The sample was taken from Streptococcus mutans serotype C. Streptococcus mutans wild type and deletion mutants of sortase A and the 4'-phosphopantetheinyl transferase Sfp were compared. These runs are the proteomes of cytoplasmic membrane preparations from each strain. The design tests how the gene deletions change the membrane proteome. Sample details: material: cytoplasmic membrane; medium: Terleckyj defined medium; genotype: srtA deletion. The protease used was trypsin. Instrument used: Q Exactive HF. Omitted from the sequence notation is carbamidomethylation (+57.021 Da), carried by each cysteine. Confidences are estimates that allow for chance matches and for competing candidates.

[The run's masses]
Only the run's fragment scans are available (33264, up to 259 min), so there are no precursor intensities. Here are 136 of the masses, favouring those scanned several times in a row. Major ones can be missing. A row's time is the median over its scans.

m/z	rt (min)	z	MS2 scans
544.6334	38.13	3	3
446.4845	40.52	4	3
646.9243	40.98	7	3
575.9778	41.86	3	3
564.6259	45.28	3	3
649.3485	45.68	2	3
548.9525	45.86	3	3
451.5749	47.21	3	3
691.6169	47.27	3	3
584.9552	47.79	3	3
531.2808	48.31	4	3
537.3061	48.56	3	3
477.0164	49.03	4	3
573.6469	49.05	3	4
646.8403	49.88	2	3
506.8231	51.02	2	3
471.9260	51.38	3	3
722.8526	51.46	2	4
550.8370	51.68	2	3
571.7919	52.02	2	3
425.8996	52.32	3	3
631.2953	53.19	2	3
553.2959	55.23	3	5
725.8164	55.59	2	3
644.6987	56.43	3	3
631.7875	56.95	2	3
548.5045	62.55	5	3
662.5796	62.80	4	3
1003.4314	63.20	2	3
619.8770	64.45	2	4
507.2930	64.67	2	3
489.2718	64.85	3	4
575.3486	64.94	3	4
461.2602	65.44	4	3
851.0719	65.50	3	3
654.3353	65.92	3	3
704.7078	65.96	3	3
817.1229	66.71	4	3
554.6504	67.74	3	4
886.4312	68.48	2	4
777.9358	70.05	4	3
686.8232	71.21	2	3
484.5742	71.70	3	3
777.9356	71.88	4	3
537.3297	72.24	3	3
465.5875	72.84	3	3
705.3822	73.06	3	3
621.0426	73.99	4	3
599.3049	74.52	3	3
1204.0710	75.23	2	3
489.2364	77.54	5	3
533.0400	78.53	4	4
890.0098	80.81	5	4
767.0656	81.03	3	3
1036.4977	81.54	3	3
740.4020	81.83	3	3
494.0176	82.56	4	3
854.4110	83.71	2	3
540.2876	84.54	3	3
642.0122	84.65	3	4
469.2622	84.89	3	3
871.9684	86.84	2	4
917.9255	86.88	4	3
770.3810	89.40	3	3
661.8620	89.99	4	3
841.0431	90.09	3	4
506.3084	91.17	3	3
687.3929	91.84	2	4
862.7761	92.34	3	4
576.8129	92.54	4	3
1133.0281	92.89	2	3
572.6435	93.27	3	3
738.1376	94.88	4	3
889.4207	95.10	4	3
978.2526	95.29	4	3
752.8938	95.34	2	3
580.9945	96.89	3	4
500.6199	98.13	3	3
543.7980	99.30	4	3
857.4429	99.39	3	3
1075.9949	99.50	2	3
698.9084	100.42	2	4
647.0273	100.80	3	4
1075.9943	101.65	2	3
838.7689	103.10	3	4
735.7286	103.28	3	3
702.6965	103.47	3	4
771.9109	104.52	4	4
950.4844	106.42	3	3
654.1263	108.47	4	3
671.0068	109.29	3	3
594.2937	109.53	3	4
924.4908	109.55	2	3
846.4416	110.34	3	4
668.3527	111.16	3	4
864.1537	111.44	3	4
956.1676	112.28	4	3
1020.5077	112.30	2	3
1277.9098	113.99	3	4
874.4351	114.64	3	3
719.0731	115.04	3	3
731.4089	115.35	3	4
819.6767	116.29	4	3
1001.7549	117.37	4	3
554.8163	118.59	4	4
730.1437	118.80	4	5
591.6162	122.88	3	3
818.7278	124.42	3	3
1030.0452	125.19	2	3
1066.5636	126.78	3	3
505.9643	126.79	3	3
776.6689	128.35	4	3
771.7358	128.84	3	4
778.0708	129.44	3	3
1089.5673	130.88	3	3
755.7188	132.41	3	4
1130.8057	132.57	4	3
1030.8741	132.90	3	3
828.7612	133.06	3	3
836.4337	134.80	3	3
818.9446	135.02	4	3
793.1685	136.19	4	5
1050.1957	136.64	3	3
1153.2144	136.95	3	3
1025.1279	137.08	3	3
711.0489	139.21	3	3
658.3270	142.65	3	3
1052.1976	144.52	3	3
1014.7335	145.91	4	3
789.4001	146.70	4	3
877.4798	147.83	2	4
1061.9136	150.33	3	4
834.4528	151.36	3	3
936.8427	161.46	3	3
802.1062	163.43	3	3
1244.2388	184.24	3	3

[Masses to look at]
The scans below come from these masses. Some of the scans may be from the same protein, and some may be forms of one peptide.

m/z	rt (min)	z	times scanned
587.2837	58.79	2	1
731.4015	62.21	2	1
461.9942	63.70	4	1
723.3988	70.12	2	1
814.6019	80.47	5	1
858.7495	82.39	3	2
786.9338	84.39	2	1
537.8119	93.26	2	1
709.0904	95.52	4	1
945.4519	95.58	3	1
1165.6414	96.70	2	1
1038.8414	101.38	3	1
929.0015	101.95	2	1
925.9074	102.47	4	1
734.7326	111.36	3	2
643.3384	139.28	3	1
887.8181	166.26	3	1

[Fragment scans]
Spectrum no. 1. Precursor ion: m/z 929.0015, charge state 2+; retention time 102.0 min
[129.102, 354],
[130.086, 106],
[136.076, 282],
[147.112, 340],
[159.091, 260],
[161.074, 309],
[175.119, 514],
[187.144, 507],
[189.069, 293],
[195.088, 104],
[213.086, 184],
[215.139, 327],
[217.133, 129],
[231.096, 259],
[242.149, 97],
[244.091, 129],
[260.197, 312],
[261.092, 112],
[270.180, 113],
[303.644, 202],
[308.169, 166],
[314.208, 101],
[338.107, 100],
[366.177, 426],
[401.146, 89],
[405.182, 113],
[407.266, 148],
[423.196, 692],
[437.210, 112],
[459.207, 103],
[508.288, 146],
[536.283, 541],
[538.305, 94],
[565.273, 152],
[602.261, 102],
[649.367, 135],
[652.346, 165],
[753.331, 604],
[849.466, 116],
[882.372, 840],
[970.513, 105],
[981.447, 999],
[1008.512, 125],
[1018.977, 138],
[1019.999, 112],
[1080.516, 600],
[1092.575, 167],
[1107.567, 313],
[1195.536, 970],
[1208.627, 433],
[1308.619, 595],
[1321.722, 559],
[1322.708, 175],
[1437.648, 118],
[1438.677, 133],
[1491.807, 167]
Call: LDHGILTVDQINMFLK
Reliability: high, 99%
Competing matches: none
Source protein: NAD(P)H-dependent oxidoreductase (IGS65_002795, A0AAX1K3Y3)
Peak assignments:
[129.102, 354] (y1-H2O),
[130.086, 106] (y1-NH3),
[136.076, 282] (unknown),
[147.112, 340] (y1),
[159.091, 260] (unknown),
[161.074, 309] (unknown),
[175.119, 514] (unknown),
[187.144, 507] (unknown),
[189.069, 293] (unknown),
[195.088, 104] (unknown),
[213.086, 184] (unknown),
[215.139, 327] (unknown),
[217.133, 129] (unknown),
[231.096, 259] (unknown),
[242.149, 97] (unknown),
[244.091, 129] (unknown),
[260.197, 312] (y2),
[261.092, 112] (unknown),
[270.180, 113] (unknown),
[303.644, 202] (unknown),
[308.169, 166] (int(HGI)),
[314.208, 101] (int(LTV)),
[338.107, 100] (unknown),
[366.177, 426] (b3),
[401.146, 89] (unknown),
[405.182, 113] (b4-H2O),
[407.266, 148] (y3),
[423.196, 692] (b4),
[437.210, 112] (unknown),
[459.207, 103] (unknown),
[508.288, 146] (a5),
[536.283, 541] (b5),
[538.305, 94] (y4),
[565.273, 152] (unknown),
[602.261, 102] (unknown),
[649.367, 135] (b6),
[652.346, 165] (y5),
[753.331, 604] (unknown),
[849.466, 116] (unknown),
[882.372, 840] (unknown),
[970.513, 105] (unknown),
[981.447, 999] (unknown),
[1008.512, 125] (y8),
[1018.977, 138] (unknown),
[1019.999, 112] (unknown),
[1080.516, 600] (unknown),
[1092.575, 167] (b10),
[1107.567, 313] (y9),
[1195.536, 970] (unknown),
[1208.627, 433] (y10),
[1308.619, 595] (unknown),
[1321.722, 559] (y11),
[1322.708, 175] (unknown),
[1437.648, 118] (unknown),
[1438.677, 133] (unknown),
[1491.807, 167] (y13)
Further peaks fit a co-eluting peptide: GMETELDVVEGMQFDR (2+, m/z 928.42): 175.119 is y1, 189.069 is b2, 565.273 is y4, 753.331 is y6, 882.372 is y7, 981.447 is y8, 1080.516 is y9, 1195.536 is y10, 1308.619 is y11

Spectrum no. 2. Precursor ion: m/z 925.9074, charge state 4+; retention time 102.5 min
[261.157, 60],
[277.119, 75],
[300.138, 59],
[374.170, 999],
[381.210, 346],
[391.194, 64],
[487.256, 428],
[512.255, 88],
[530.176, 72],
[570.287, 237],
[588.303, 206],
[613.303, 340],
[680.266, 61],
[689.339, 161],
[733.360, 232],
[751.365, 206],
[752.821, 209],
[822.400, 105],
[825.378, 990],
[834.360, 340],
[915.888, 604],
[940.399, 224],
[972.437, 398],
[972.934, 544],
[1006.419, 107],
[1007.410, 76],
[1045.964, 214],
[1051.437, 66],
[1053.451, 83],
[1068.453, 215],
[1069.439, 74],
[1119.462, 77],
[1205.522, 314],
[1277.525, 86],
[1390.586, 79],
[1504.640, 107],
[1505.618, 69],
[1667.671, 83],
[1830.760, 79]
Call: AMPFELTYADDNNQFLYYNNAHQDPDTMYAK
Reliability: high, 99%
Competing matches: none
Source protein: NAD(P)H-dependent oxidoreductase (IGS65_002795, A0AAX1K3Y3)
Peak assignments:
[261.157, 60] (int(FL)),
[277.119, 75] (int(FE)),
[300.138, 59] (b3),
[374.170, 999] (int(PFE)),
[381.210, 346] (y3),
[391.194, 64] (unknown),
[487.256, 428] (int(PFEL)),
[512.255, 88] (y4),
[530.176, 72] (unknown),
[570.287, 237] (unknown),
[588.303, 206] (int(PFELT)),
[613.303, 340] (y5),
[680.266, 61] (unknown),
[689.339, 161] (b6),
[733.360, 232] (unknown),
[751.365, 206] (int(PFELTY)),
[752.821, 209] (y13++),
[822.400, 105] (unknown),
[825.378, 990] (y7),
[834.360, 340] (y14++),
[915.888, 604] (y15++),
[940.399, 224] (y8),
[972.437, 398] (y16++),
[972.934, 544] (y16++ iso1),
[1006.419, 107] (unknown),
[1007.410, 76] (unknown),
[1045.964, 214] (y17++),
[1051.437, 66] (y9-NH3),
[1053.451, 83] (unknown),
[1068.453, 215] (y9),
[1069.439, 74] (unknown),
[1119.462, 77] (unknown),
[1205.522, 314] (y10),
[1277.525, 86] (unknown),
[1390.586, 79] (y12),
[1504.640, 107] (y13),
[1505.618, 69] (unknown),
[1667.671, 83] (unknown),
[1830.760, 79] (y15)

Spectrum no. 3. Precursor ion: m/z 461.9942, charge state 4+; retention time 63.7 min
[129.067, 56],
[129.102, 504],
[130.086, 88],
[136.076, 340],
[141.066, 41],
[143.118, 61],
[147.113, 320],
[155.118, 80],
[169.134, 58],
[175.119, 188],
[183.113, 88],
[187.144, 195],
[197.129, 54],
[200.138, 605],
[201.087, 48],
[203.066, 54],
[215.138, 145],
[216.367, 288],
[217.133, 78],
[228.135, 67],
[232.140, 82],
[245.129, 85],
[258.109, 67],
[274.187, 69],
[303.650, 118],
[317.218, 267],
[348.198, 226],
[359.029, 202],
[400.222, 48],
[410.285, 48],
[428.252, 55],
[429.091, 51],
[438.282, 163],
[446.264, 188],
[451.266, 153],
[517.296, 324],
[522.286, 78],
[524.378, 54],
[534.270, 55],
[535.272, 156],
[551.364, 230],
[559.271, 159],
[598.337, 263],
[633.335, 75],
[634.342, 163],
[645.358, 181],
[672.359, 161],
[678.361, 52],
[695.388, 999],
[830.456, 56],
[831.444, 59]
Call: DSIKDIKDGVEGAAEGIK
Reliability: fairly high, 90%
Competing matches: none
Source protein: CsbD family protein (IGS65_000560, A0AAX1K2S8)
Peak assignments:
[129.067, 56] (unknown),
[129.102, 504] (y1-H2O),
[130.086, 88] (y1-NH3),
[136.076, 340] (unknown),
[141.066, 41] (unknown),
[143.118, 61] (unknown),
[147.113, 320] (y1),
[155.118, 80] (unknown),
[169.134, 58] (unknown),
[175.119, 188] (unknown),
[183.113, 88] (unknown),
[187.144, 195] (unknown),
[197.129, 54] (unknown),
[200.138, 605] (unknown),
[201.087, 48] (unknown),
[203.066, 54] (b2),
[215.138, 145] (unknown),
[216.367, 288] (unknown),
[217.133, 78] (unknown),
[228.135, 67] (unknown),
[232.140, 82] (unknown),
[245.129, 85] (unknown),
[258.109, 67] (int(EGA)),
[274.187, 69] (unknown),
[303.650, 118] (unknown),
[317.218, 267] (y3),
[348.198, 226] (unknown),
[359.029, 202] (unknown),
[400.222, 48] (int(KDGV)),
[410.285, 48] (unknown),
[428.252, 55] (y4-H2O),
[429.091, 51] (unknown),
[438.282, 163] (unknown),
[446.264, 188] (y4),
[451.266, 153] (unknown),
[517.296, 324] (y5),
[522.286, 78] (unknown),
[524.378, 54] (unknown),
[534.270, 55] (unknown),
[535.272, 156] (unknown),
[551.364, 230] (unknown),
[559.271, 159] (b5),
[598.337, 263] (unknown),
[633.335, 75] (unknown),
[634.342, 163] (unknown),
[645.358, 181] (y7),
[672.359, 161] (b6),
[678.361, 52] (unknown),
[695.388, 999] (unknown),
[830.456, 56] (unknown),
[831.444, 59] (unknown)

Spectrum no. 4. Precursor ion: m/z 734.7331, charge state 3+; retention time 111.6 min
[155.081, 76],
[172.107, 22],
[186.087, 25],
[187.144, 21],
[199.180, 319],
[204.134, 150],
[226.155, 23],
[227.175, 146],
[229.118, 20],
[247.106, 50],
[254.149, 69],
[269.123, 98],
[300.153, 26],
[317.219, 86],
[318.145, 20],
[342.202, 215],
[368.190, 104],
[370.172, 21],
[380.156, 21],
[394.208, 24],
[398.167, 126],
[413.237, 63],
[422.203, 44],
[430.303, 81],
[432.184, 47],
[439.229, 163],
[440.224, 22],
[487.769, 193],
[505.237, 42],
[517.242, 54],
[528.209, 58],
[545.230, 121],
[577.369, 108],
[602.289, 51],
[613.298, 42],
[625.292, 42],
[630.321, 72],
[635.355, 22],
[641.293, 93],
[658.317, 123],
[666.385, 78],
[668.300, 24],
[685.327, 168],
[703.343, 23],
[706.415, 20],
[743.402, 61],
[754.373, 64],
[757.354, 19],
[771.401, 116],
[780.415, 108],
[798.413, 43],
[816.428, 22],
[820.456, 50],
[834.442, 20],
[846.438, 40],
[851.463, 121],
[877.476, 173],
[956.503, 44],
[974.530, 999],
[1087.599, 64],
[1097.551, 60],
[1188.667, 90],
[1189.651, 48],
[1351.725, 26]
Call: ILDAPGVNAYTLPGNEFLLGK
Reliability: high, 99%
Competing matches: none
Source protein: NAD(P)H-dependent oxidoreductase (IGS65_002795, A0AAX1K3Y3)
Peak assignments:
[155.081, 76] (int(PG)),
[172.107, 22] (unknown),
[186.087, 25] (int(NA)),
[187.144, 21] (unknown),
[199.180, 319] (a2),
[204.134, 150] (y2),
[226.155, 23] (unknown),
[227.175, 146] (b2),
[229.118, 20] (int(LD)),
[247.106, 50] (unknown),
[254.149, 69] (int(PGV)),
[269.123, 98] (int(PGN)),
[300.153, 26] (int(LDA)),
[317.219, 86] (y3),
[318.145, 20] (unknown),
[342.202, 215] (b3),
[368.190, 104] (int(PGVN)),
[370.172, 21] (unknown),
[380.156, 21] (unknown),
[394.208, 24] (unknown),
[398.167, 126] (int(PGNE)),
[413.237, 63] (b4),
[422.203, 44] (unknown),
[430.303, 81] (y4),
[432.184, 47] (unknown),
[439.229, 163] (int(PGVNA)),
[440.224, 22] (unknown),
[487.769, 193] (y9++),
[505.237, 42] (unknown),
[517.242, 54] (unknown),
[528.209, 58] (unknown),
[545.230, 121] (unknown),
[577.369, 108] (y5),
[602.289, 51] (int(PGVNAY)),
[613.298, 42] (unknown),
[625.292, 42] (unknown),
[630.321, 72] (unknown),
[635.355, 22] (unknown),
[641.293, 93] (unknown),
[658.317, 123] (int(PGNEFL)),
[666.385, 78] (b7),
[668.300, 24] (unknown),
[685.327, 168] (unknown),
[703.343, 23] (unknown),
[706.415, 20] (y6),
[743.402, 61] (unknown),
[754.373, 64] (unknown),
[757.354, 19] (unknown),
[771.401, 116] (unknown),
[780.415, 108] (b8),
[798.413, 43] (unknown),
[816.428, 22] (unknown),
[820.456, 50] (y7),
[834.442, 20] (b9-NH3),
[846.438, 40] (unknown),
[851.463, 121] (b9),
[877.476, 173] (y8),
[956.503, 44] (unknown),
[974.530, 999] (y9),
[1087.599, 64] (unknown),
[1097.551, 60] (b11-H2O),
[1188.667, 90] (y11),
[1189.651, 48] (unknown),
[1351.725, 26] (y12)

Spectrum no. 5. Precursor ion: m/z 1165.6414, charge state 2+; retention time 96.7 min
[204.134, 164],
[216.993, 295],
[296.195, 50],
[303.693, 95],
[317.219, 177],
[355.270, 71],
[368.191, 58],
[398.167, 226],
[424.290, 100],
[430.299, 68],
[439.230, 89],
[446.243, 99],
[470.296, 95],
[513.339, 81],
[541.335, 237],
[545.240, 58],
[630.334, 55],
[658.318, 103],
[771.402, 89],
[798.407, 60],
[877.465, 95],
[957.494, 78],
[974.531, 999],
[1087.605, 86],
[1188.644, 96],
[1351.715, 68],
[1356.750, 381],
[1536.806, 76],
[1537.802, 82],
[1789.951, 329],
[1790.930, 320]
Against scan 4, the neutral mass is about 128.09 Da heavier. Recurring here: that scan's y2, y3, y4, y8, y9, y11 and y12. Moved by the same mass: scan 4's b2 to 355.270 (b3 here), b3 to 470.296 (b4 here), b4 to 541.335 (b5 here).
Call: KILDAPGVNAYTLPGNEFLLGK
Reliability: high, 99%
Competing matches: none
Source protein: NAD(P)H-dependent oxidoreductase (IGS65_002795, A0AAX1K3Y3)
Peak assignments:
[204.134, 164] (y2),
[216.993, 295] (unknown),
[296.195, 50] (unknown),
[303.693, 95] (unknown),
[317.219, 177] (y3),
[355.270, 71] (b3),
[368.191, 58] (int(PGVN)),
[398.167, 226] (int(PGNE)),
[424.290, 100] (unknown),
[430.299, 68] (y4),
[439.230, 89] (int(PGVNA)),
[446.243, 99] (unknown),
[470.296, 95] (b4),
[513.339, 81] (a5),
[541.335, 237] (b5),
[545.240, 58] (unknown),
[630.334, 55] (unknown),
[658.318, 103] (int(PGNEFL)),
[771.402, 89] (unknown),
[798.407, 60] (unknown),
[877.465, 95] (y8),
[957.494, 78] (y9-NH3),
[974.531, 999] (y9),
[1087.605, 86] (y10),
[1188.644, 96] (y11),
[1351.715, 68] (y12),
[1356.750, 381] (b13),
[1536.806, 76] (y14),
[1537.802, 82] (y14 iso1),
[1789.951, 329] (y17),
[1790.930, 320] (unknown)

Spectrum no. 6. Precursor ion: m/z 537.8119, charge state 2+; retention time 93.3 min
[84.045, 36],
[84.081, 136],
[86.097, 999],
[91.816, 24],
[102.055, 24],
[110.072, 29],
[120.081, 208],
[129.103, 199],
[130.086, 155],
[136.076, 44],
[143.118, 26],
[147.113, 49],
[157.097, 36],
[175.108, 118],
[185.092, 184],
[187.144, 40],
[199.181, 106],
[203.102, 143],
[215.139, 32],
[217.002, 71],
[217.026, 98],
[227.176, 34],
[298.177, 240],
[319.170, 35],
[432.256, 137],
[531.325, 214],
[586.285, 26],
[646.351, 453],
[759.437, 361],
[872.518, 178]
Call: TTLLDVISGR
Reliability: high, 99%
Competing matches: none
Source protein: ABC-F family ATP-binding cassette domain-containing protein (IGS65_003650, A0AAX1K5J2)
Peak assignments:
[84.045, 36] (unknown),
[84.081, 136] (unknown),
[86.097, 999] (imm L/I),
[91.816, 24] (unknown),
[102.055, 24] (unknown),
[110.072, 29] (unknown),
[120.081, 208] (unknown),
[129.103, 199] (unknown),
[130.086, 155] (unknown),
[136.076, 44] (unknown),
[143.118, 26] (unknown),
[147.113, 49] (unknown),
[157.097, 36] (unknown),
[175.108, 118] (a2),
[185.092, 184] (b2-H2O),
[187.144, 40] (int(TL-CO)),
[199.181, 106] (int(LL-CO)),
[203.102, 143] (b2),
[215.139, 32] (int(TL)),
[217.002, 71] (unknown),
[217.026, 98] (unknown),
[227.176, 34] (int(LL)),
[298.177, 240] (b3-H2O),
[319.170, 35] (y3),
[432.256, 137] (y4),
[531.325, 214] (y5),
[586.285, 26] (unknown),
[646.351, 453] (y6),
[759.437, 361] (y7),
[872.518, 178] (y8)

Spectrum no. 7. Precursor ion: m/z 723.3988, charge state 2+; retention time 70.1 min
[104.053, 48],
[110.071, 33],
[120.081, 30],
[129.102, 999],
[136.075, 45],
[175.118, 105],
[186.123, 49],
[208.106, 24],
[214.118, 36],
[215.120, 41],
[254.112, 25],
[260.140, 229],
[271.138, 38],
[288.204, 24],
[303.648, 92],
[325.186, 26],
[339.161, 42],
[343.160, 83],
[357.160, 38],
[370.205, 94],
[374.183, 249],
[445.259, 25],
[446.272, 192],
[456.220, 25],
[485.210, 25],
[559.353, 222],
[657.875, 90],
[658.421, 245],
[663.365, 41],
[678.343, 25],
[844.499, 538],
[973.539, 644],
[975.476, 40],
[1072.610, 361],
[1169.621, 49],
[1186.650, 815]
Call: MKNVEWVIGTLR
Reliability: high, 99%
Competing matches: none
Source protein: NAD(P)H-dependent oxidoreductase (IGS65_002795, A0AAX1K3Y3)
Peak assignments:
[104.053, 48] (imm M),
[110.071, 33] (unknown),
[120.081, 30] (unknown),
[129.102, 999] (unknown),
[136.075, 45] (unknown),
[175.118, 105] (y1),
[186.123, 49] (int(NV-CO)),
[208.106, 24] (unknown),
[214.118, 36] (int(NV)),
[215.120, 41] (unknown),
[254.112, 25] (unknown),
[260.140, 229] (b2),
[271.138, 38] (unknown),
[288.204, 24] (y2),
[303.648, 92] (unknown),
[325.186, 26] (unknown),
[339.161, 42] (unknown),
[343.160, 83] (int(NVE)),
[357.160, 38] (b3-NH3),
[370.205, 94] (unknown),
[374.183, 249] (b3),
[445.259, 25] (unknown),
[446.272, 192] (y4),
[456.220, 25] (b4-NH3),
[485.210, 25] (unknown),
[559.353, 222] (y5),
[657.875, 90] (y11++),
[658.421, 245] (y6),
[663.365, 41] (unknown),
[678.343, 25] (unknown),
[844.499, 538] (y7),
[973.539, 644] (y8),
[975.476, 40] (unknown),
[1072.610, 361] (y9),
[1169.621, 49] (y10-NH3),
[1186.650, 815] (y10)

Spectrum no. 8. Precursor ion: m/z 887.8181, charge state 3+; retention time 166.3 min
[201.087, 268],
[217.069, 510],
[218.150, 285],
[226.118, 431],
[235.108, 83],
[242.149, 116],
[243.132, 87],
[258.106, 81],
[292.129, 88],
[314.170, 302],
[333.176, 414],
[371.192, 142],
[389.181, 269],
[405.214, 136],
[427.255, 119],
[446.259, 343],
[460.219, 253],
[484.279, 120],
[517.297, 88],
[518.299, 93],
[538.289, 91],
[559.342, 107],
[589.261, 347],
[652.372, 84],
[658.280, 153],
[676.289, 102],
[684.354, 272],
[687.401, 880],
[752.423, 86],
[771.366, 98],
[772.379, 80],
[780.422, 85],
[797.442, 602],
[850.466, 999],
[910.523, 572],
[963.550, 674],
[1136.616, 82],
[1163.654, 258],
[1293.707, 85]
Call: EAILEQLLPQYAESLIYGAIIDAK
Reliability: high, 99%
Competing matches: none
Source protein: ATP synthase gamma chain (atpG, P95788)
Peak assignments:
[201.087, 268] (b2),
[217.069, 510] (unknown),
[218.150, 285] (y2),
[226.118, 431] (int(PQ)),
[235.108, 83] (int(YA)),
[242.149, 116] (int(QL)),
[243.132, 87] (int(LE)),
[258.106, 81] (int(EQ)),
[292.129, 88] (int(QY)),
[314.170, 302] (b3),
[333.176, 414] (y3),
[371.192, 142] (int(LEQ)),
[389.181, 269] (int(PQY)),
[405.214, 136] (int(IYGA)),
[427.255, 119] (b4),
[446.259, 343] (y4),
[460.219, 253] (int(PQYA)),
[484.279, 120] (int(ILEQ)),
[517.297, 88] (unknown),
[518.299, 93] (unknown),
[538.289, 91] (b5-H2O),
[559.342, 107] (y5),
[589.261, 347] (int(PQYAE)),
[652.372, 84] (unknown),
[658.280, 153] (unknown),
[676.289, 102] (int(PQYAES)),
[684.354, 272] (b6),
[687.401, 880] (y7),
[752.423, 86] (unknown),
[771.366, 98] (unknown),
[772.379, 80] (unknown),
[780.422, 85] (unknown),
[797.442, 602] (b7),
[850.466, 999] (y8),
[910.523, 572] (b8),
[963.550, 674] (y9),
[1136.616, 82] (unknown),
[1163.654, 258] (y11),
[1293.707, 85] (unknown)

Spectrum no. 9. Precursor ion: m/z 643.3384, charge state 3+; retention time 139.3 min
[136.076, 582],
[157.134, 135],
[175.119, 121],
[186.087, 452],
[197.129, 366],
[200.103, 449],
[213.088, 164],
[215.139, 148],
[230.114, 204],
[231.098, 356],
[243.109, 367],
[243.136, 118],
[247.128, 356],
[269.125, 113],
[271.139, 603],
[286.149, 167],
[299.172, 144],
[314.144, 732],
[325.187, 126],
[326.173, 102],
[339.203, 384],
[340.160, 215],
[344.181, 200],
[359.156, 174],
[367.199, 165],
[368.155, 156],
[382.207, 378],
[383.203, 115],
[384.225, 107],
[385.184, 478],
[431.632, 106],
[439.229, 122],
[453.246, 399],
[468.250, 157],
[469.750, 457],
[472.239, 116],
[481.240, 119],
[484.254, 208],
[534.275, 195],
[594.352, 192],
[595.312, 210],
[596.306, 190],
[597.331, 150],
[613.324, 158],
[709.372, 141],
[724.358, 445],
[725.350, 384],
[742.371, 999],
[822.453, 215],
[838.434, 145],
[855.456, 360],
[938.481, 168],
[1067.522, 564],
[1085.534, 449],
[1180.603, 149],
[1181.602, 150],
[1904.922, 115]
Call: QAAITQEITEIVAGANALD
Reliability: fairly high, 90%
Competing matches: none
Source protein: ATP synthase gamma chain (atpG, P95788)
Peak assignments:
[136.076, 582] (unknown),
[157.134, 135] (unknown),
[175.119, 121] (unknown),
[186.087, 452] (int(AN)),
[197.129, 366] (int(IT-H2O)),
[200.103, 449] (b2),
[213.088, 164] (int(TE-H2O)),
[215.139, 148] (int(IT)),
[230.114, 204] (int(TQ)),
[231.098, 356] (int(TE)),
[243.109, 367] (int(GAN)),
[243.136, 118] (int(EI)),
[247.128, 356] (y2),
[269.125, 113] (unknown),
[271.139, 603] (b3),
[286.149, 167] (unknown),
[299.172, 144] (int(NAL)),
[314.144, 732] (int(AGAN)),
[325.187, 126] (unknown),
[326.173, 102] (int(EIT-H2O)),
[339.203, 384] (unknown),
[340.160, 215] (unknown),
[344.181, 200] (int(EIT)),
[359.156, 174] (int(TQE)),
[367.199, 165] (b4-NH3),
[368.155, 156] (unknown),
[382.207, 378] (unknown),
[383.203, 115] (unknown),
[384.225, 107] (b4),
[385.184, 478] (unknown),
[431.632, 106] (unknown),
[439.229, 122] (unknown),
[453.246, 399] (unknown),
[468.250, 157] (b5-NH3),
[469.750, 457] (unknown),
[472.239, 116] (int(ITQE)),
[481.240, 119] (unknown),
[484.254, 208] (unknown),
[534.275, 195] (unknown),
[594.352, 192] (unknown),
[595.312, 210] (b6-H2O),
[596.306, 190] (b6-NH3),
[597.331, 150] (unknown),
[613.324, 158] (b6),
[709.372, 141] (unknown),
[724.358, 445] (b7-H2O),
[725.350, 384] (b7-NH3),
[742.371, 999] (b7),
[822.453, 215] (unknown),
[838.434, 145] (b8-NH3),
[855.456, 360] (b8),
[938.481, 168] (b9-H2O),
[1067.522, 564] (b10-H2O),
[1085.534, 449] (b10),
[1180.603, 149] (b11-H2O),
[1181.602, 150] (b11-NH3),
[1904.922, 115] (unknown)

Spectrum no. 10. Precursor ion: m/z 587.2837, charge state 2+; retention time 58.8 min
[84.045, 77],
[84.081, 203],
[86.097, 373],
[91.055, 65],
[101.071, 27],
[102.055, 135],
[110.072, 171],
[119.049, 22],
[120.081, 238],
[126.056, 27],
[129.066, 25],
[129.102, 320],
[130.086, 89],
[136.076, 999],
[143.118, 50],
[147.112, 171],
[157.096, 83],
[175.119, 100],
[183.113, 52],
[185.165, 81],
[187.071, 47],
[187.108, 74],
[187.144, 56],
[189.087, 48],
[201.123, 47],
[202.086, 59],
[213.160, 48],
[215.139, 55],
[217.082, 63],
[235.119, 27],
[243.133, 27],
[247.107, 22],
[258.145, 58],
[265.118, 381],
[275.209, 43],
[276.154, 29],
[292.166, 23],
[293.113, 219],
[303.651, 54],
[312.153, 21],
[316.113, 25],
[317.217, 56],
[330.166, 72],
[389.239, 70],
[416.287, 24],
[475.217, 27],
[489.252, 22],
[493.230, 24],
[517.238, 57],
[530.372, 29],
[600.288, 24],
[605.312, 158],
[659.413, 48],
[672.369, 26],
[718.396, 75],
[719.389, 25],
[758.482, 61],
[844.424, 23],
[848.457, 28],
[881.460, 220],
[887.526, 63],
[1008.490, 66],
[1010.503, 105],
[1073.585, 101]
Call: YEYLSELEK
Reliability: fairly high, 90%
Competing matches: none
Source protein: ABC-F family ATP-binding cassette domain-containing protein (IGS65_003650, A0AAX1K5J2)
Peak assignments:
[84.045, 77] (imm E-H2O),
[84.081, 203] (imm K-NH3),
[86.097, 373] (imm L/I),
[91.055, 65] (unknown),
[101.071, 27] (unknown),
[102.055, 135] (imm E),
[110.072, 171] (unknown),
[119.049, 22] (unknown),
[120.081, 238] (unknown),
[126.056, 27] (unknown),
[129.066, 25] (unknown),
[129.102, 320] (y1-H2O),
[130.086, 89] (y1-NH3),
[136.076, 999] (imm Y),
[143.118, 50] (unknown),
[147.112, 171] (y1),
[157.096, 83] (unknown),
[175.119, 100] (unknown),
[183.113, 52] (int(LS-H2O)),
[185.165, 81] (unknown),
[187.071, 47] (unknown),
[187.108, 74] (unknown),
[187.144, 56] (unknown),
[189.087, 48] (int(SE-CO)),
[201.123, 47] (int(LS)),
[202.086, 59] (unknown),
[213.160, 48] (unknown),
[215.139, 55] (int(EL-CO)),
[217.082, 63] (int(SE)),
[235.119, 27] (unknown),
[243.133, 27] (int(EL)),
[247.107, 22] (unknown),
[258.145, 58] (y2-H2O),
[265.118, 381] (a2),
[275.209, 43] (unknown),
[276.154, 29] (y2),
[292.166, 23] (unknown),
[293.113, 219] (b2),
[303.651, 54] (unknown),
[312.153, 21] (int(LSE-H2O)),
[316.113, 25] (unknown),
[317.217, 56] (unknown),
[330.166, 72] (int(LSE)),
[389.239, 70] (y3),
[416.287, 24] (unknown),
[475.217, 27] (unknown),
[489.252, 22] (unknown),
[493.230, 24] (int(EYLS)),
[517.238, 57] (unknown),
[530.372, 29] (unknown),
[600.288, 24] (unknown),
[605.312, 158] (y5),
[659.413, 48] (unknown),
[672.369, 26] (unknown),
[718.396, 75] (y6),
[719.389, 25] (unknown),
[758.482, 61] (unknown),
[844.424, 23] (unknown),
[848.457, 28] (unknown),
[881.460, 220] (y7),
[887.526, 63] (unknown),
[1008.490, 66] (unknown),
[1010.503, 105] (y8),
[1073.585, 101] (unknown)

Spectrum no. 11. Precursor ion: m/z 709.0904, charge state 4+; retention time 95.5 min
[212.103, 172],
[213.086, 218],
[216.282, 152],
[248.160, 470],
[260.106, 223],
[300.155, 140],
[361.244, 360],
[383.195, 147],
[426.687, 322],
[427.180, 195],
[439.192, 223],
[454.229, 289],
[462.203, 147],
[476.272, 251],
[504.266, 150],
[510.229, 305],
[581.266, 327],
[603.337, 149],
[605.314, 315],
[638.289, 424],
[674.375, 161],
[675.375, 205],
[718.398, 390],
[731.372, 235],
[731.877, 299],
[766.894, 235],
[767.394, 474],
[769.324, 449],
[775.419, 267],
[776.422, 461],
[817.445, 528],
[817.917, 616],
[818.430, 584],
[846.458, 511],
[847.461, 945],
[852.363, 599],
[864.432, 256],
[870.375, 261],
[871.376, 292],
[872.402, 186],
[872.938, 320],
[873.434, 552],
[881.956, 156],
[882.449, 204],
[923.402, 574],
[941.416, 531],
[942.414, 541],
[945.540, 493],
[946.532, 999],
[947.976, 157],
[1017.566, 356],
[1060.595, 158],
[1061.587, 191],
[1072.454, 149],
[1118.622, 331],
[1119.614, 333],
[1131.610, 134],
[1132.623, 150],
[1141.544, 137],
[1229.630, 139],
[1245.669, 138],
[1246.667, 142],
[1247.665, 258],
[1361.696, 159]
Call: TAEHAAGMTAMQTATDNADKVIEDLTK
Reliability: high, 99%
Competing matches: none
Source protein: ATP synthase gamma chain (atpG, P95788)
Peak assignments:
[212.103, 172] (unknown),
[213.086, 218] (unknown),
[216.282, 152] (unknown),
[248.160, 470] (y2),
[260.106, 223] (int(AGM)),
[300.155, 140] (unknown),
[361.244, 360] (y3),
[383.195, 147] (unknown),
[426.687, 322] (b9-H2O++),
[427.180, 195] (unknown),
[439.192, 223] (b4),
[454.229, 289] (unknown),
[462.203, 147] (b10-H2O++),
[476.272, 251] (y4),
[504.266, 150] (unknown),
[510.229, 305] (b5),
[581.266, 327] (b6),
[603.337, 149] (unknown),
[605.314, 315] (y5),
[638.289, 424] (b7),
[674.375, 161] (unknown),
[675.375, 205] (unknown),
[718.398, 390] (y6),
[731.372, 235] (y13++),
[731.877, 299] (y13++ iso1),
[766.894, 235] (y14++),
[767.394, 474] (unknown),
[769.324, 449] (b8),
[775.419, 267] (unknown),
[776.422, 461] (unknown),
[817.445, 528] (unknown),
[817.917, 616] (unknown),
[818.430, 584] (unknown),
[846.458, 511] (unknown),
[847.461, 945] (unknown),
[852.363, 599] (b9-H2O),
[864.432, 256] (unknown),
[870.375, 261] (b9),
[871.376, 292] (unknown),
[872.402, 186] (unknown),
[872.938, 320] (y16-NH3++),
[873.434, 552] (y16-NH3++ iso1),
[881.956, 156] (unknown),
[882.449, 204] (unknown),
[923.402, 574] (b10-H2O),
[941.416, 531] (b10),
[942.414, 541] (b10 iso1),
[945.540, 493] (unknown),
[946.532, 999] (unknown),
[947.976, 157] (unknown),
[1017.566, 356] (unknown),
[1060.595, 158] (y9),
[1061.587, 191] (unknown),
[1072.454, 149] (b11),
[1118.622, 331] (unknown),
[1119.614, 333] (unknown),
[1131.610, 134] (unknown),
[1132.623, 150] (unknown),
[1141.544, 137] (unknown),
[1229.630, 139] (unknown),
[1245.669, 138] (y11),
[1246.667, 142] (y11 iso1),
[1247.665, 258] (unknown),
[1361.696, 159] (unknown)
Further peaks fit a co-eluting peptide: GIETAVATAVDELK (2+, m/z 708.88): 300.155 is b3, 504.266 is y4, 603.337 is y5, 674.375 is y6, 775.419 is y7, 846.458 is y8

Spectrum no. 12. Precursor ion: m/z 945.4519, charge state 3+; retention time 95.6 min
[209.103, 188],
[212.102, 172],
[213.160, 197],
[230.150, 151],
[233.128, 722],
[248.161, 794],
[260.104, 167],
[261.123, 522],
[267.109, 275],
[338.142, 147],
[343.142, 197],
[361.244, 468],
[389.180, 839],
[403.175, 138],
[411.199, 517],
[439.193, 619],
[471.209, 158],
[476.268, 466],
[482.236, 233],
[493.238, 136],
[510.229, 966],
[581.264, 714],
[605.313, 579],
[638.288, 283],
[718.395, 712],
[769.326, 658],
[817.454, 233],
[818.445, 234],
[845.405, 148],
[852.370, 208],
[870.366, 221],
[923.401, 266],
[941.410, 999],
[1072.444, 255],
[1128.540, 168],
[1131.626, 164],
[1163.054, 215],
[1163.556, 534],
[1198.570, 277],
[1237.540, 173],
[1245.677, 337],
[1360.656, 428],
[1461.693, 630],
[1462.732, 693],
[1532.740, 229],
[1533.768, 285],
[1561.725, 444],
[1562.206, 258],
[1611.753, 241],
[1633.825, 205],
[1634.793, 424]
Against scan 11, the neutral mass is about 1.00 Da heavier. Recurring here: scan 11's b9, b10, b11, y2, y3, y4, y5 and y6.
Call: TAEHAAGMTAMQTATDN(+0.98)ADKVIEDLTK
Reliability: medium, 65%
Competing matches: TAEHAAGMTAMQ(+0.98)TATDNADKVIEDLTK - very low, 10%; TAEHAAGMTAMQTATDNADKVIEDLTK at M+1 - very low, 5%; something unlisted - very low, 20%
Source protein: ATP synthase gamma chain (atpG, P95788), if the peptide is right
Peak assignments for the leading candidate:
[209.103, 188] (int(HA)),
[212.102, 172] (unknown),
[213.160, 197] (int(VI)),
[230.150, 151] (y2-H2O),
[233.128, 722] (unknown),
[248.161, 794] (y2),
[260.104, 167] (int(MQ)),
[261.123, 522] (unknown),
[267.109, 275] (int(EH)),
[338.142, 147] (int(AEH)),
[343.142, 197] (unknown),
[361.244, 468] (y3),
[389.180, 839] (unknown),
[403.175, 138] (unknown),
[411.199, 517] (a4),
[439.193, 619] (b4),
[471.209, 158] (b10++),
[476.268, 466] (y4),
[482.236, 233] (a5),
[493.238, 136] (unknown),
[510.229, 966] (b5),
[581.264, 714] (b6),
[605.313, 579] (y5),
[638.288, 283] (b7),
[718.395, 712] (y6),
[769.326, 658] (b8),
[817.454, 233] (y7),
[818.445, 234] (unknown),
[845.405, 148] (unknown),
[852.370, 208] (unknown),
[870.366, 221] (b9),
[923.401, 266] (b10-H2O),
[941.410, 999] (b10),
[1072.444, 255] (b11),
[1128.540, 168] (unknown),
[1131.626, 164] (y10),
[1163.054, 215] (y22++),
[1163.556, 534] (y22++ iso1),
[1198.570, 277] (y23++),
[1237.540, 173] (b24++),
[1245.677, 337] (unknown),
[1360.656, 428] (unknown),
[1461.693, 630] (unknown),
[1462.732, 693] (y13),
[1532.740, 229] (unknown),
[1533.768, 285] (y14),
[1561.725, 444] (unknown),
[1562.206, 258] (unknown),
[1611.753, 241] (unknown),
[1633.825, 205] (unknown),
[1634.793, 424] (y15)

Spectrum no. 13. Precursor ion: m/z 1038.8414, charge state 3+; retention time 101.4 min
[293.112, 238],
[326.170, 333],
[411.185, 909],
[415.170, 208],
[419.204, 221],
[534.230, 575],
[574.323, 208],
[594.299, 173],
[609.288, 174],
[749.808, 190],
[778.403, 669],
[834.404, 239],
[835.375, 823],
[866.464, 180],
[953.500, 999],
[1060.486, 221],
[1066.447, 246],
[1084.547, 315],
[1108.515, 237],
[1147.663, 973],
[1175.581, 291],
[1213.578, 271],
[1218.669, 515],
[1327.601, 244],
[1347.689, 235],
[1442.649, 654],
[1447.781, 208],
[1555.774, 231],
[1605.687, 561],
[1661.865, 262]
Call: no reliable match

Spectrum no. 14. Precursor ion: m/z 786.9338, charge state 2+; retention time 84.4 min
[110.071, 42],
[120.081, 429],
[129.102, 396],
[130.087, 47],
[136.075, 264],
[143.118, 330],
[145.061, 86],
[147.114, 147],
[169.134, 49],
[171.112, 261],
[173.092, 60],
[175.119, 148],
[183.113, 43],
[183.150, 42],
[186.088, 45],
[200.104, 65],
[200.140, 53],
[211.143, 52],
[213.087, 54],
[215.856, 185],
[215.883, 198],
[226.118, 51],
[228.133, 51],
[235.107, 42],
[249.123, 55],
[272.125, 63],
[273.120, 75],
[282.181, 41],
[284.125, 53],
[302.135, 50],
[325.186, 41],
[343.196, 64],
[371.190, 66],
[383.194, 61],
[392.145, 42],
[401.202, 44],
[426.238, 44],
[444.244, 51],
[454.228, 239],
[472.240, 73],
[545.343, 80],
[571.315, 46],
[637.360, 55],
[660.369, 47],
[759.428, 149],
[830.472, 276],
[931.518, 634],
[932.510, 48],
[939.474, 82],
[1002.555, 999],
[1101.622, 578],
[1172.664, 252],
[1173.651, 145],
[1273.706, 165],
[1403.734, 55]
Call: not identified

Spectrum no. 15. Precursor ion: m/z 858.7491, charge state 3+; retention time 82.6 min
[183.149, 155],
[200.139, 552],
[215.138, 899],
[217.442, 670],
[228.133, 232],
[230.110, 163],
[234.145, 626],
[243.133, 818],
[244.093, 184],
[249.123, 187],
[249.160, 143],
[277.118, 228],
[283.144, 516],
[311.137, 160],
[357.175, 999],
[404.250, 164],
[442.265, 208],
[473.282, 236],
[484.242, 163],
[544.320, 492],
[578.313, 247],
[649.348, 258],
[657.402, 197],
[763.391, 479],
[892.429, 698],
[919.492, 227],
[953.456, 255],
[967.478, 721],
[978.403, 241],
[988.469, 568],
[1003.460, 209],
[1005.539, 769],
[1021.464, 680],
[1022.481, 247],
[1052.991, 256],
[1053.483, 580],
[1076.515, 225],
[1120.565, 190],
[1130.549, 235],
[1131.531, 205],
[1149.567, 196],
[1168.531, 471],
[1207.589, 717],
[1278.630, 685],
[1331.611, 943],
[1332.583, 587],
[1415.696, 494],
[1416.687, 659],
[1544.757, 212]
Call: IENIEATMQEHASDYGQLAGLQR
Reliability: high, 99%
Competing matches: none
Source protein: ABC-F family ATP-binding cassette domain-containing protein (IGS65_003650, A0AAX1K5J2)
Peak assignments:
[183.149, 155] (unknown),
[200.139, 552] (unknown),
[215.138, 899] (a2),
[217.442, 670] (unknown),
[228.133, 232] (unknown),
[230.110, 163] (unknown),
[234.145, 626] (unknown),
[243.133, 818] (b2),
[244.093, 184] (unknown),
[249.123, 187] (unknown),
[249.160, 143] (unknown),
[277.118, 228] (unknown),
[283.144, 516] (unknown),
[311.137, 160] (unknown),
[357.175, 999] (b3),
[404.250, 164] (unknown),
[442.265, 208] (unknown),
[473.282, 236] (y4),
[484.242, 163] (unknown),
[544.320, 492] (y5),
[578.313, 247] (unknown),
[649.348, 258] (unknown),
[657.402, 197] (y6),
[763.391, 479] (unknown),
[892.429, 698] (unknown),
[919.492, 227] (unknown),
[953.456, 255] (unknown),
[967.478, 721] (unknown),
[978.403, 241] (unknown),
[988.469, 568] (y18++),
[1003.460, 209] (unknown),
[1005.539, 769] (y9),
[1021.464, 680] (unknown),
[1022.481, 247] (unknown),
[1052.991, 256] (y19++),
[1053.483, 580] (unknown),
[1076.515, 225] (unknown),
[1120.565, 190] (y10),
[1130.549, 235] (unknown),
[1131.531, 205] (unknown),
[1149.567, 196] (unknown),
[1168.531, 471] (unknown),
[1207.589, 717] (y11),
[1278.630, 685] (y12),
[1331.611, 943] (unknown),
[1332.583, 587] (unknown),
[1415.696, 494] (y13),
[1416.687, 659] (unknown),
[1544.757, 212] (y14)
Further peaks fit a co-eluting peptide: YVKEYGINYIYFEENASSAVSK (3+, m/z 858.75): 234.145 is y2, 404.250 is y4, 578.313 is y6, 649.348 is y7, 763.391 is y8, 892.429 is y9, 1130.549 is b9, 1331.611 is y12

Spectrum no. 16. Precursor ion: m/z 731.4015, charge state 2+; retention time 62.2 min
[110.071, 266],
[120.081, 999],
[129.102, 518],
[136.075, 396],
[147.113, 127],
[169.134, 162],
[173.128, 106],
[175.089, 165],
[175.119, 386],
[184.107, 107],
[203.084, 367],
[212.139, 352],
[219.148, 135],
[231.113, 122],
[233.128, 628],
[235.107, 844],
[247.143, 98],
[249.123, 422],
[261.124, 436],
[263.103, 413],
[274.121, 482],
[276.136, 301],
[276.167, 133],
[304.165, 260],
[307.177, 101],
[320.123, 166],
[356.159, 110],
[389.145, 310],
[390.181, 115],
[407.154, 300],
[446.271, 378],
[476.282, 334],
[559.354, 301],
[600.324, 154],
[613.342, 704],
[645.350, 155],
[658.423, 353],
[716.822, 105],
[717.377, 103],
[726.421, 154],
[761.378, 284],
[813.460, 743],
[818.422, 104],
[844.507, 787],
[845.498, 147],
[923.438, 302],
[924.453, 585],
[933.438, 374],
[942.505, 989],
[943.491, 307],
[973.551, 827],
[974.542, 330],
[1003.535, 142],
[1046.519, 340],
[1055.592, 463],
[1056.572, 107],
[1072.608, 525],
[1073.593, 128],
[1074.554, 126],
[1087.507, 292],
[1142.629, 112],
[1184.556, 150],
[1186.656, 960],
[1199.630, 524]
Compared with scan 7, the neutral mass is about 16.01 Da heavier. Recurring here: that scan's y1, y4, y5, y6, y7, y8, y9 and y10. Shifted by that mass: that scan's b3 to 390.181.
Call: M(+15.99)KNVEWVIGTLR
Reliability: fairly high, 90%
Competing matches: none
Source protein: NAD(P)H-dependent oxidoreductase (IGS65_002795, A0AAX1K3Y3)
Peak assignments:
[110.071, 266] (unknown),
[120.081, 999] (unknown),
[129.102, 518] (unknown),
[136.075, 396] (unknown),
[147.113, 127] (unknown),
[169.134, 162] (unknown),
[173.128, 106] (unknown),
[175.089, 165] (unknown),
[175.119, 386] (y1),
[184.107, 107] (unknown),
[203.084, 367] (unknown),
[212.139, 352] (b2-CH4SO),
[219.148, 135] (unknown),
[231.113, 122] (unknown),
[233.128, 628] (unknown),
[235.107, 844] (unknown),
[247.143, 98] (unknown),
[249.123, 422] (unknown),
[261.124, 436] (unknown),
[263.103, 413] (unknown),
[274.121, 482] (unknown),
[276.136, 301] (b2),
[276.167, 133] (unknown),
[304.165, 260] (unknown),
[307.177, 101] (unknown),
[320.123, 166] (unknown),
[356.159, 110] (unknown),
[389.145, 310] (unknown),
[390.181, 115] (b3),
[407.154, 300] (unknown),
[446.271, 378] (y4),
[476.282, 334] (unknown),
[559.354, 301] (y5),
[600.324, 154] (unknown),
[613.342, 704] (unknown),
[645.350, 155] (unknown),
[658.423, 353] (y6),
[716.822, 105] (unknown),
[717.377, 103] (unknown),
[726.421, 154] (unknown),
[761.378, 284] (unknown),
[813.460, 743] (unknown),
[818.422, 104] (unknown),
[844.507, 787] (y7),
[845.498, 147] (unknown),
[923.438, 302] (unknown),
[924.453, 585] (unknown),
[933.438, 374] (unknown),
[942.505, 989] (unknown),
[943.491, 307] (unknown),
[973.551, 827] (y8),
[974.542, 330] (unknown),
[1003.535, 142] (unknown),
[1046.519, 340] (unknown),
[1055.592, 463] (y9-NH3),
[1056.572, 107] (unknown),
[1072.608, 525] (y9),
[1073.593, 128] (unknown),
[1074.554, 126] (unknown),
[1087.507, 292] (unknown),
[1142.629, 112] (unknown),
[1184.556, 150] (unknown),
[1186.656, 960] (y10),
[1199.630, 524] (unknown)
Further peaks fit a co-eluting peptide: DFGSIESIHSITR (2+, m/z 731.37): 263.103 is b2, 276.167 is y2, 320.123 is b3, 407.154 is b4, 476.282 is y4, 613.342 is y5, 726.421 is y6, 813.460 is y7, 942.505 is y8, 1199.630 is y11

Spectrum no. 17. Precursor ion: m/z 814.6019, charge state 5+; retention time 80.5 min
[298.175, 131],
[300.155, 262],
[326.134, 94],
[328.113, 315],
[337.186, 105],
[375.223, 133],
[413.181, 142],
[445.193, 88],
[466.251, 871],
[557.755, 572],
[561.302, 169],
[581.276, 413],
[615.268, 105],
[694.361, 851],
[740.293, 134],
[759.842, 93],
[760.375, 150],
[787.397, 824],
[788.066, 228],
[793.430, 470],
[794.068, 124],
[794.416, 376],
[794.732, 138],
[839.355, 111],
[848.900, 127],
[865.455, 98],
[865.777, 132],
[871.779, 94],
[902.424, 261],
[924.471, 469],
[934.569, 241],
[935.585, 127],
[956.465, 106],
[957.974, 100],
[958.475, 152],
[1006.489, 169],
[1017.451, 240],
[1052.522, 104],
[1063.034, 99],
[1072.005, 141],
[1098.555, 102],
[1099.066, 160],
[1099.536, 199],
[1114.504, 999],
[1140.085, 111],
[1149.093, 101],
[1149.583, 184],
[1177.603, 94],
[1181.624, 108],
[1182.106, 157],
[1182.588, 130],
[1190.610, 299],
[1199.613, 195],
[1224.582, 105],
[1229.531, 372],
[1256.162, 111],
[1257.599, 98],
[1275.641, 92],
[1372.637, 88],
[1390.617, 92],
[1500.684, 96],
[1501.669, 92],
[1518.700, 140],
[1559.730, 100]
Call: LQKPKPIEPEDLDCNHPIATTITEVDPDDPEWVEK
Reliability: fairly high, 90%
Competing matches: none
Source protein: NAD(P)H-dependent oxidoreductase (IGS65_002795, A0AAX1K3Y3)
Peak assignments:
[298.175, 131] (unknown),
[300.155, 262] (unknown),
[326.134, 94] (unknown),
[328.113, 315] (int(DPD)),
[337.186, 105] (unknown),
[375.223, 133] (y3),
[413.181, 142] (int(PEW)),
[445.193, 88] (int(TEVD)),
[466.251, 871] (unknown),
[557.755, 572] (y9++),
[561.302, 169] (y4),
[581.276, 413] (unknown),
[615.268, 105] (y10++),
[694.361, 851] (unknown),
[740.293, 134] (int(PDDPEW)),
[759.842, 93] (unknown),
[760.375, 150] (unknown),
[787.397, 824] (y6),
[788.066, 228] (unknown),
[793.430, 470] (unknown),
[794.068, 124] (unknown),
[794.416, 376] (unknown),
[794.732, 138] (unknown),
[839.355, 111] (unknown),
[848.900, 127] (unknown),
[865.455, 98] (unknown),
[865.777, 132] (unknown),
[871.779, 94] (unknown),
[902.424, 261] (y7),
[924.471, 469] (unknown),
[934.569, 241] (b8),
[935.585, 127] (unknown),
[956.465, 106] (unknown),
[957.974, 100] (b16++),
[958.475, 152] (b16++ iso1),
[1006.489, 169] (b17++),
[1017.451, 240] (y8),
[1052.522, 104] (unknown),
[1063.034, 99] (b18++),
[1072.005, 141] (unknown),
[1098.555, 102] (b19++),
[1099.066, 160] (b19++ iso1),
[1099.536, 199] (unknown),
[1114.504, 999] (y9),
[1140.085, 111] (b20-H2O++),
[1149.093, 101] (b20++),
[1149.583, 184] (unknown),
[1177.603, 94] (unknown),
[1181.624, 108] (unknown),
[1182.106, 157] (unknown),
[1182.588, 130] (unknown),
[1190.610, 299] (b21-H2O++),
[1199.613, 195] (b21++),
[1224.582, 105] (unknown),
[1229.531, 372] (y10),
[1256.162, 111] (unknown),
[1257.599, 98] (unknown),
[1275.641, 92] (unknown),
[1372.637, 88] (unknown),
[1390.617, 92] (unknown),
[1500.684, 96] (unknown),
[1501.669, 92] (unknown),
[1518.700, 140] (unknown),
[1559.730, 100] (unknown)
Further peaks fit a co-eluting peptide: EGLMTTIHAYTGDQMVLDGPHR (3+, m/z 814.72): 300.155 is b3, 466.251 is y4, 581.276 is y5, 694.361 is y6, 793.430 is y7, 924.471 is y8, 1052.522 is y9, 1224.582 is y11, 1559.730 is y14

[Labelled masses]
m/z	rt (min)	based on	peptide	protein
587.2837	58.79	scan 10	YEYLSELEK	ABC-F family ATP-binding cassette domain-containing protein (A0AAX1K5J2)
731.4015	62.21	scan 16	M(+15.99)KNVEWVIGTLR	NAD(P)H-dependent oxidoreductase (A0AAX1K3Y3)
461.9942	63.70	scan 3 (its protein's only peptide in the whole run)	DSIKDIKDGVEGAAEGIK	CsbD family protein (A0AAX1K2S8) (rests on one peptide)
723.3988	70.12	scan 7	MKNVEWVIGTLR	NAD(P)H-dependent oxidoreductase (A0AAX1K3Y3)
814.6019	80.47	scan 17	LQKPKPIEPEDLDCNHPIATTITEVDPDDPEWVEK	NAD(P)H-dependent oxidoreductase (A0AAX1K3Y3)
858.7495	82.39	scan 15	IENIEATMQEHASDYGQLAGLQR	ABC-F family ATP-binding cassette domain-containing protein (A0AAX1K5J2)
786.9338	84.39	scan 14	unassigned	-
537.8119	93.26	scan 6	TTLLDVISGR	ABC-F family ATP-binding cassette domain-containing protein (A0AAX1K5J2)
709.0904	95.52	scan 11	TAEHAAGMTAMQTATDNADKVIEDLTK	atpG
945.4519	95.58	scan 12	TAEHAAGMTAMQTATDN(+0.98)ADKVIEDLTK (uncertain)	atpG, if the peptide is right
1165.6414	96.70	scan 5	KILDAPGVNAYTLPGNEFLLGK	NAD(P)H-dependent oxidoreductase (A0AAX1K3Y3)
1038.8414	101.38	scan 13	unassigned	-
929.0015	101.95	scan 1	LDHGILTVDQINMFLK	NAD(P)H-dependent oxidoreductase (A0AAX1K3Y3)
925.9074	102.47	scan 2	AMPFELTYADDNNQFLYYNNAHQDPDTMYAK	NAD(P)H-dependent oxidoreductase (A0AAX1K3Y3)
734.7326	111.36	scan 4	ILDAPGVNAYTLPGNEFLLGK	NAD(P)H-dependent oxidoreductase (A0AAX1K3Y3)
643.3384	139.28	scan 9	QAAITQEITEIVAGANALD	atpG
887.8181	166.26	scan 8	EAILEQLLPQYAESLIYGAIIDAK	atpG

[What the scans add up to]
- Scans 1, 2, 4, 5, 7, 16 and 17: 6 peptides of NAD(P)H-dependent oxidoreductase (IGS65_002795, A0AAX1K3Y3). These scans cover residues 124-145, 182-216, 232-278 and 300-311 of its 418 residues.
- Scans 6, 10 and 15: 3 peptides of ABC-F family ATP-binding cassette domain-containing protein (IGS65_003650, A0AAX1K5J2). These scans cover residues 43-52, 576-598 and 614-622 of its 622 residues.
- Scans 8, 9 and 11: 3 peptides of ATP synthase gamma chain (atpG, P95788). These scans cover residues 217-267 and 274-292 of its 292 residues. Scan 12 may belong here too.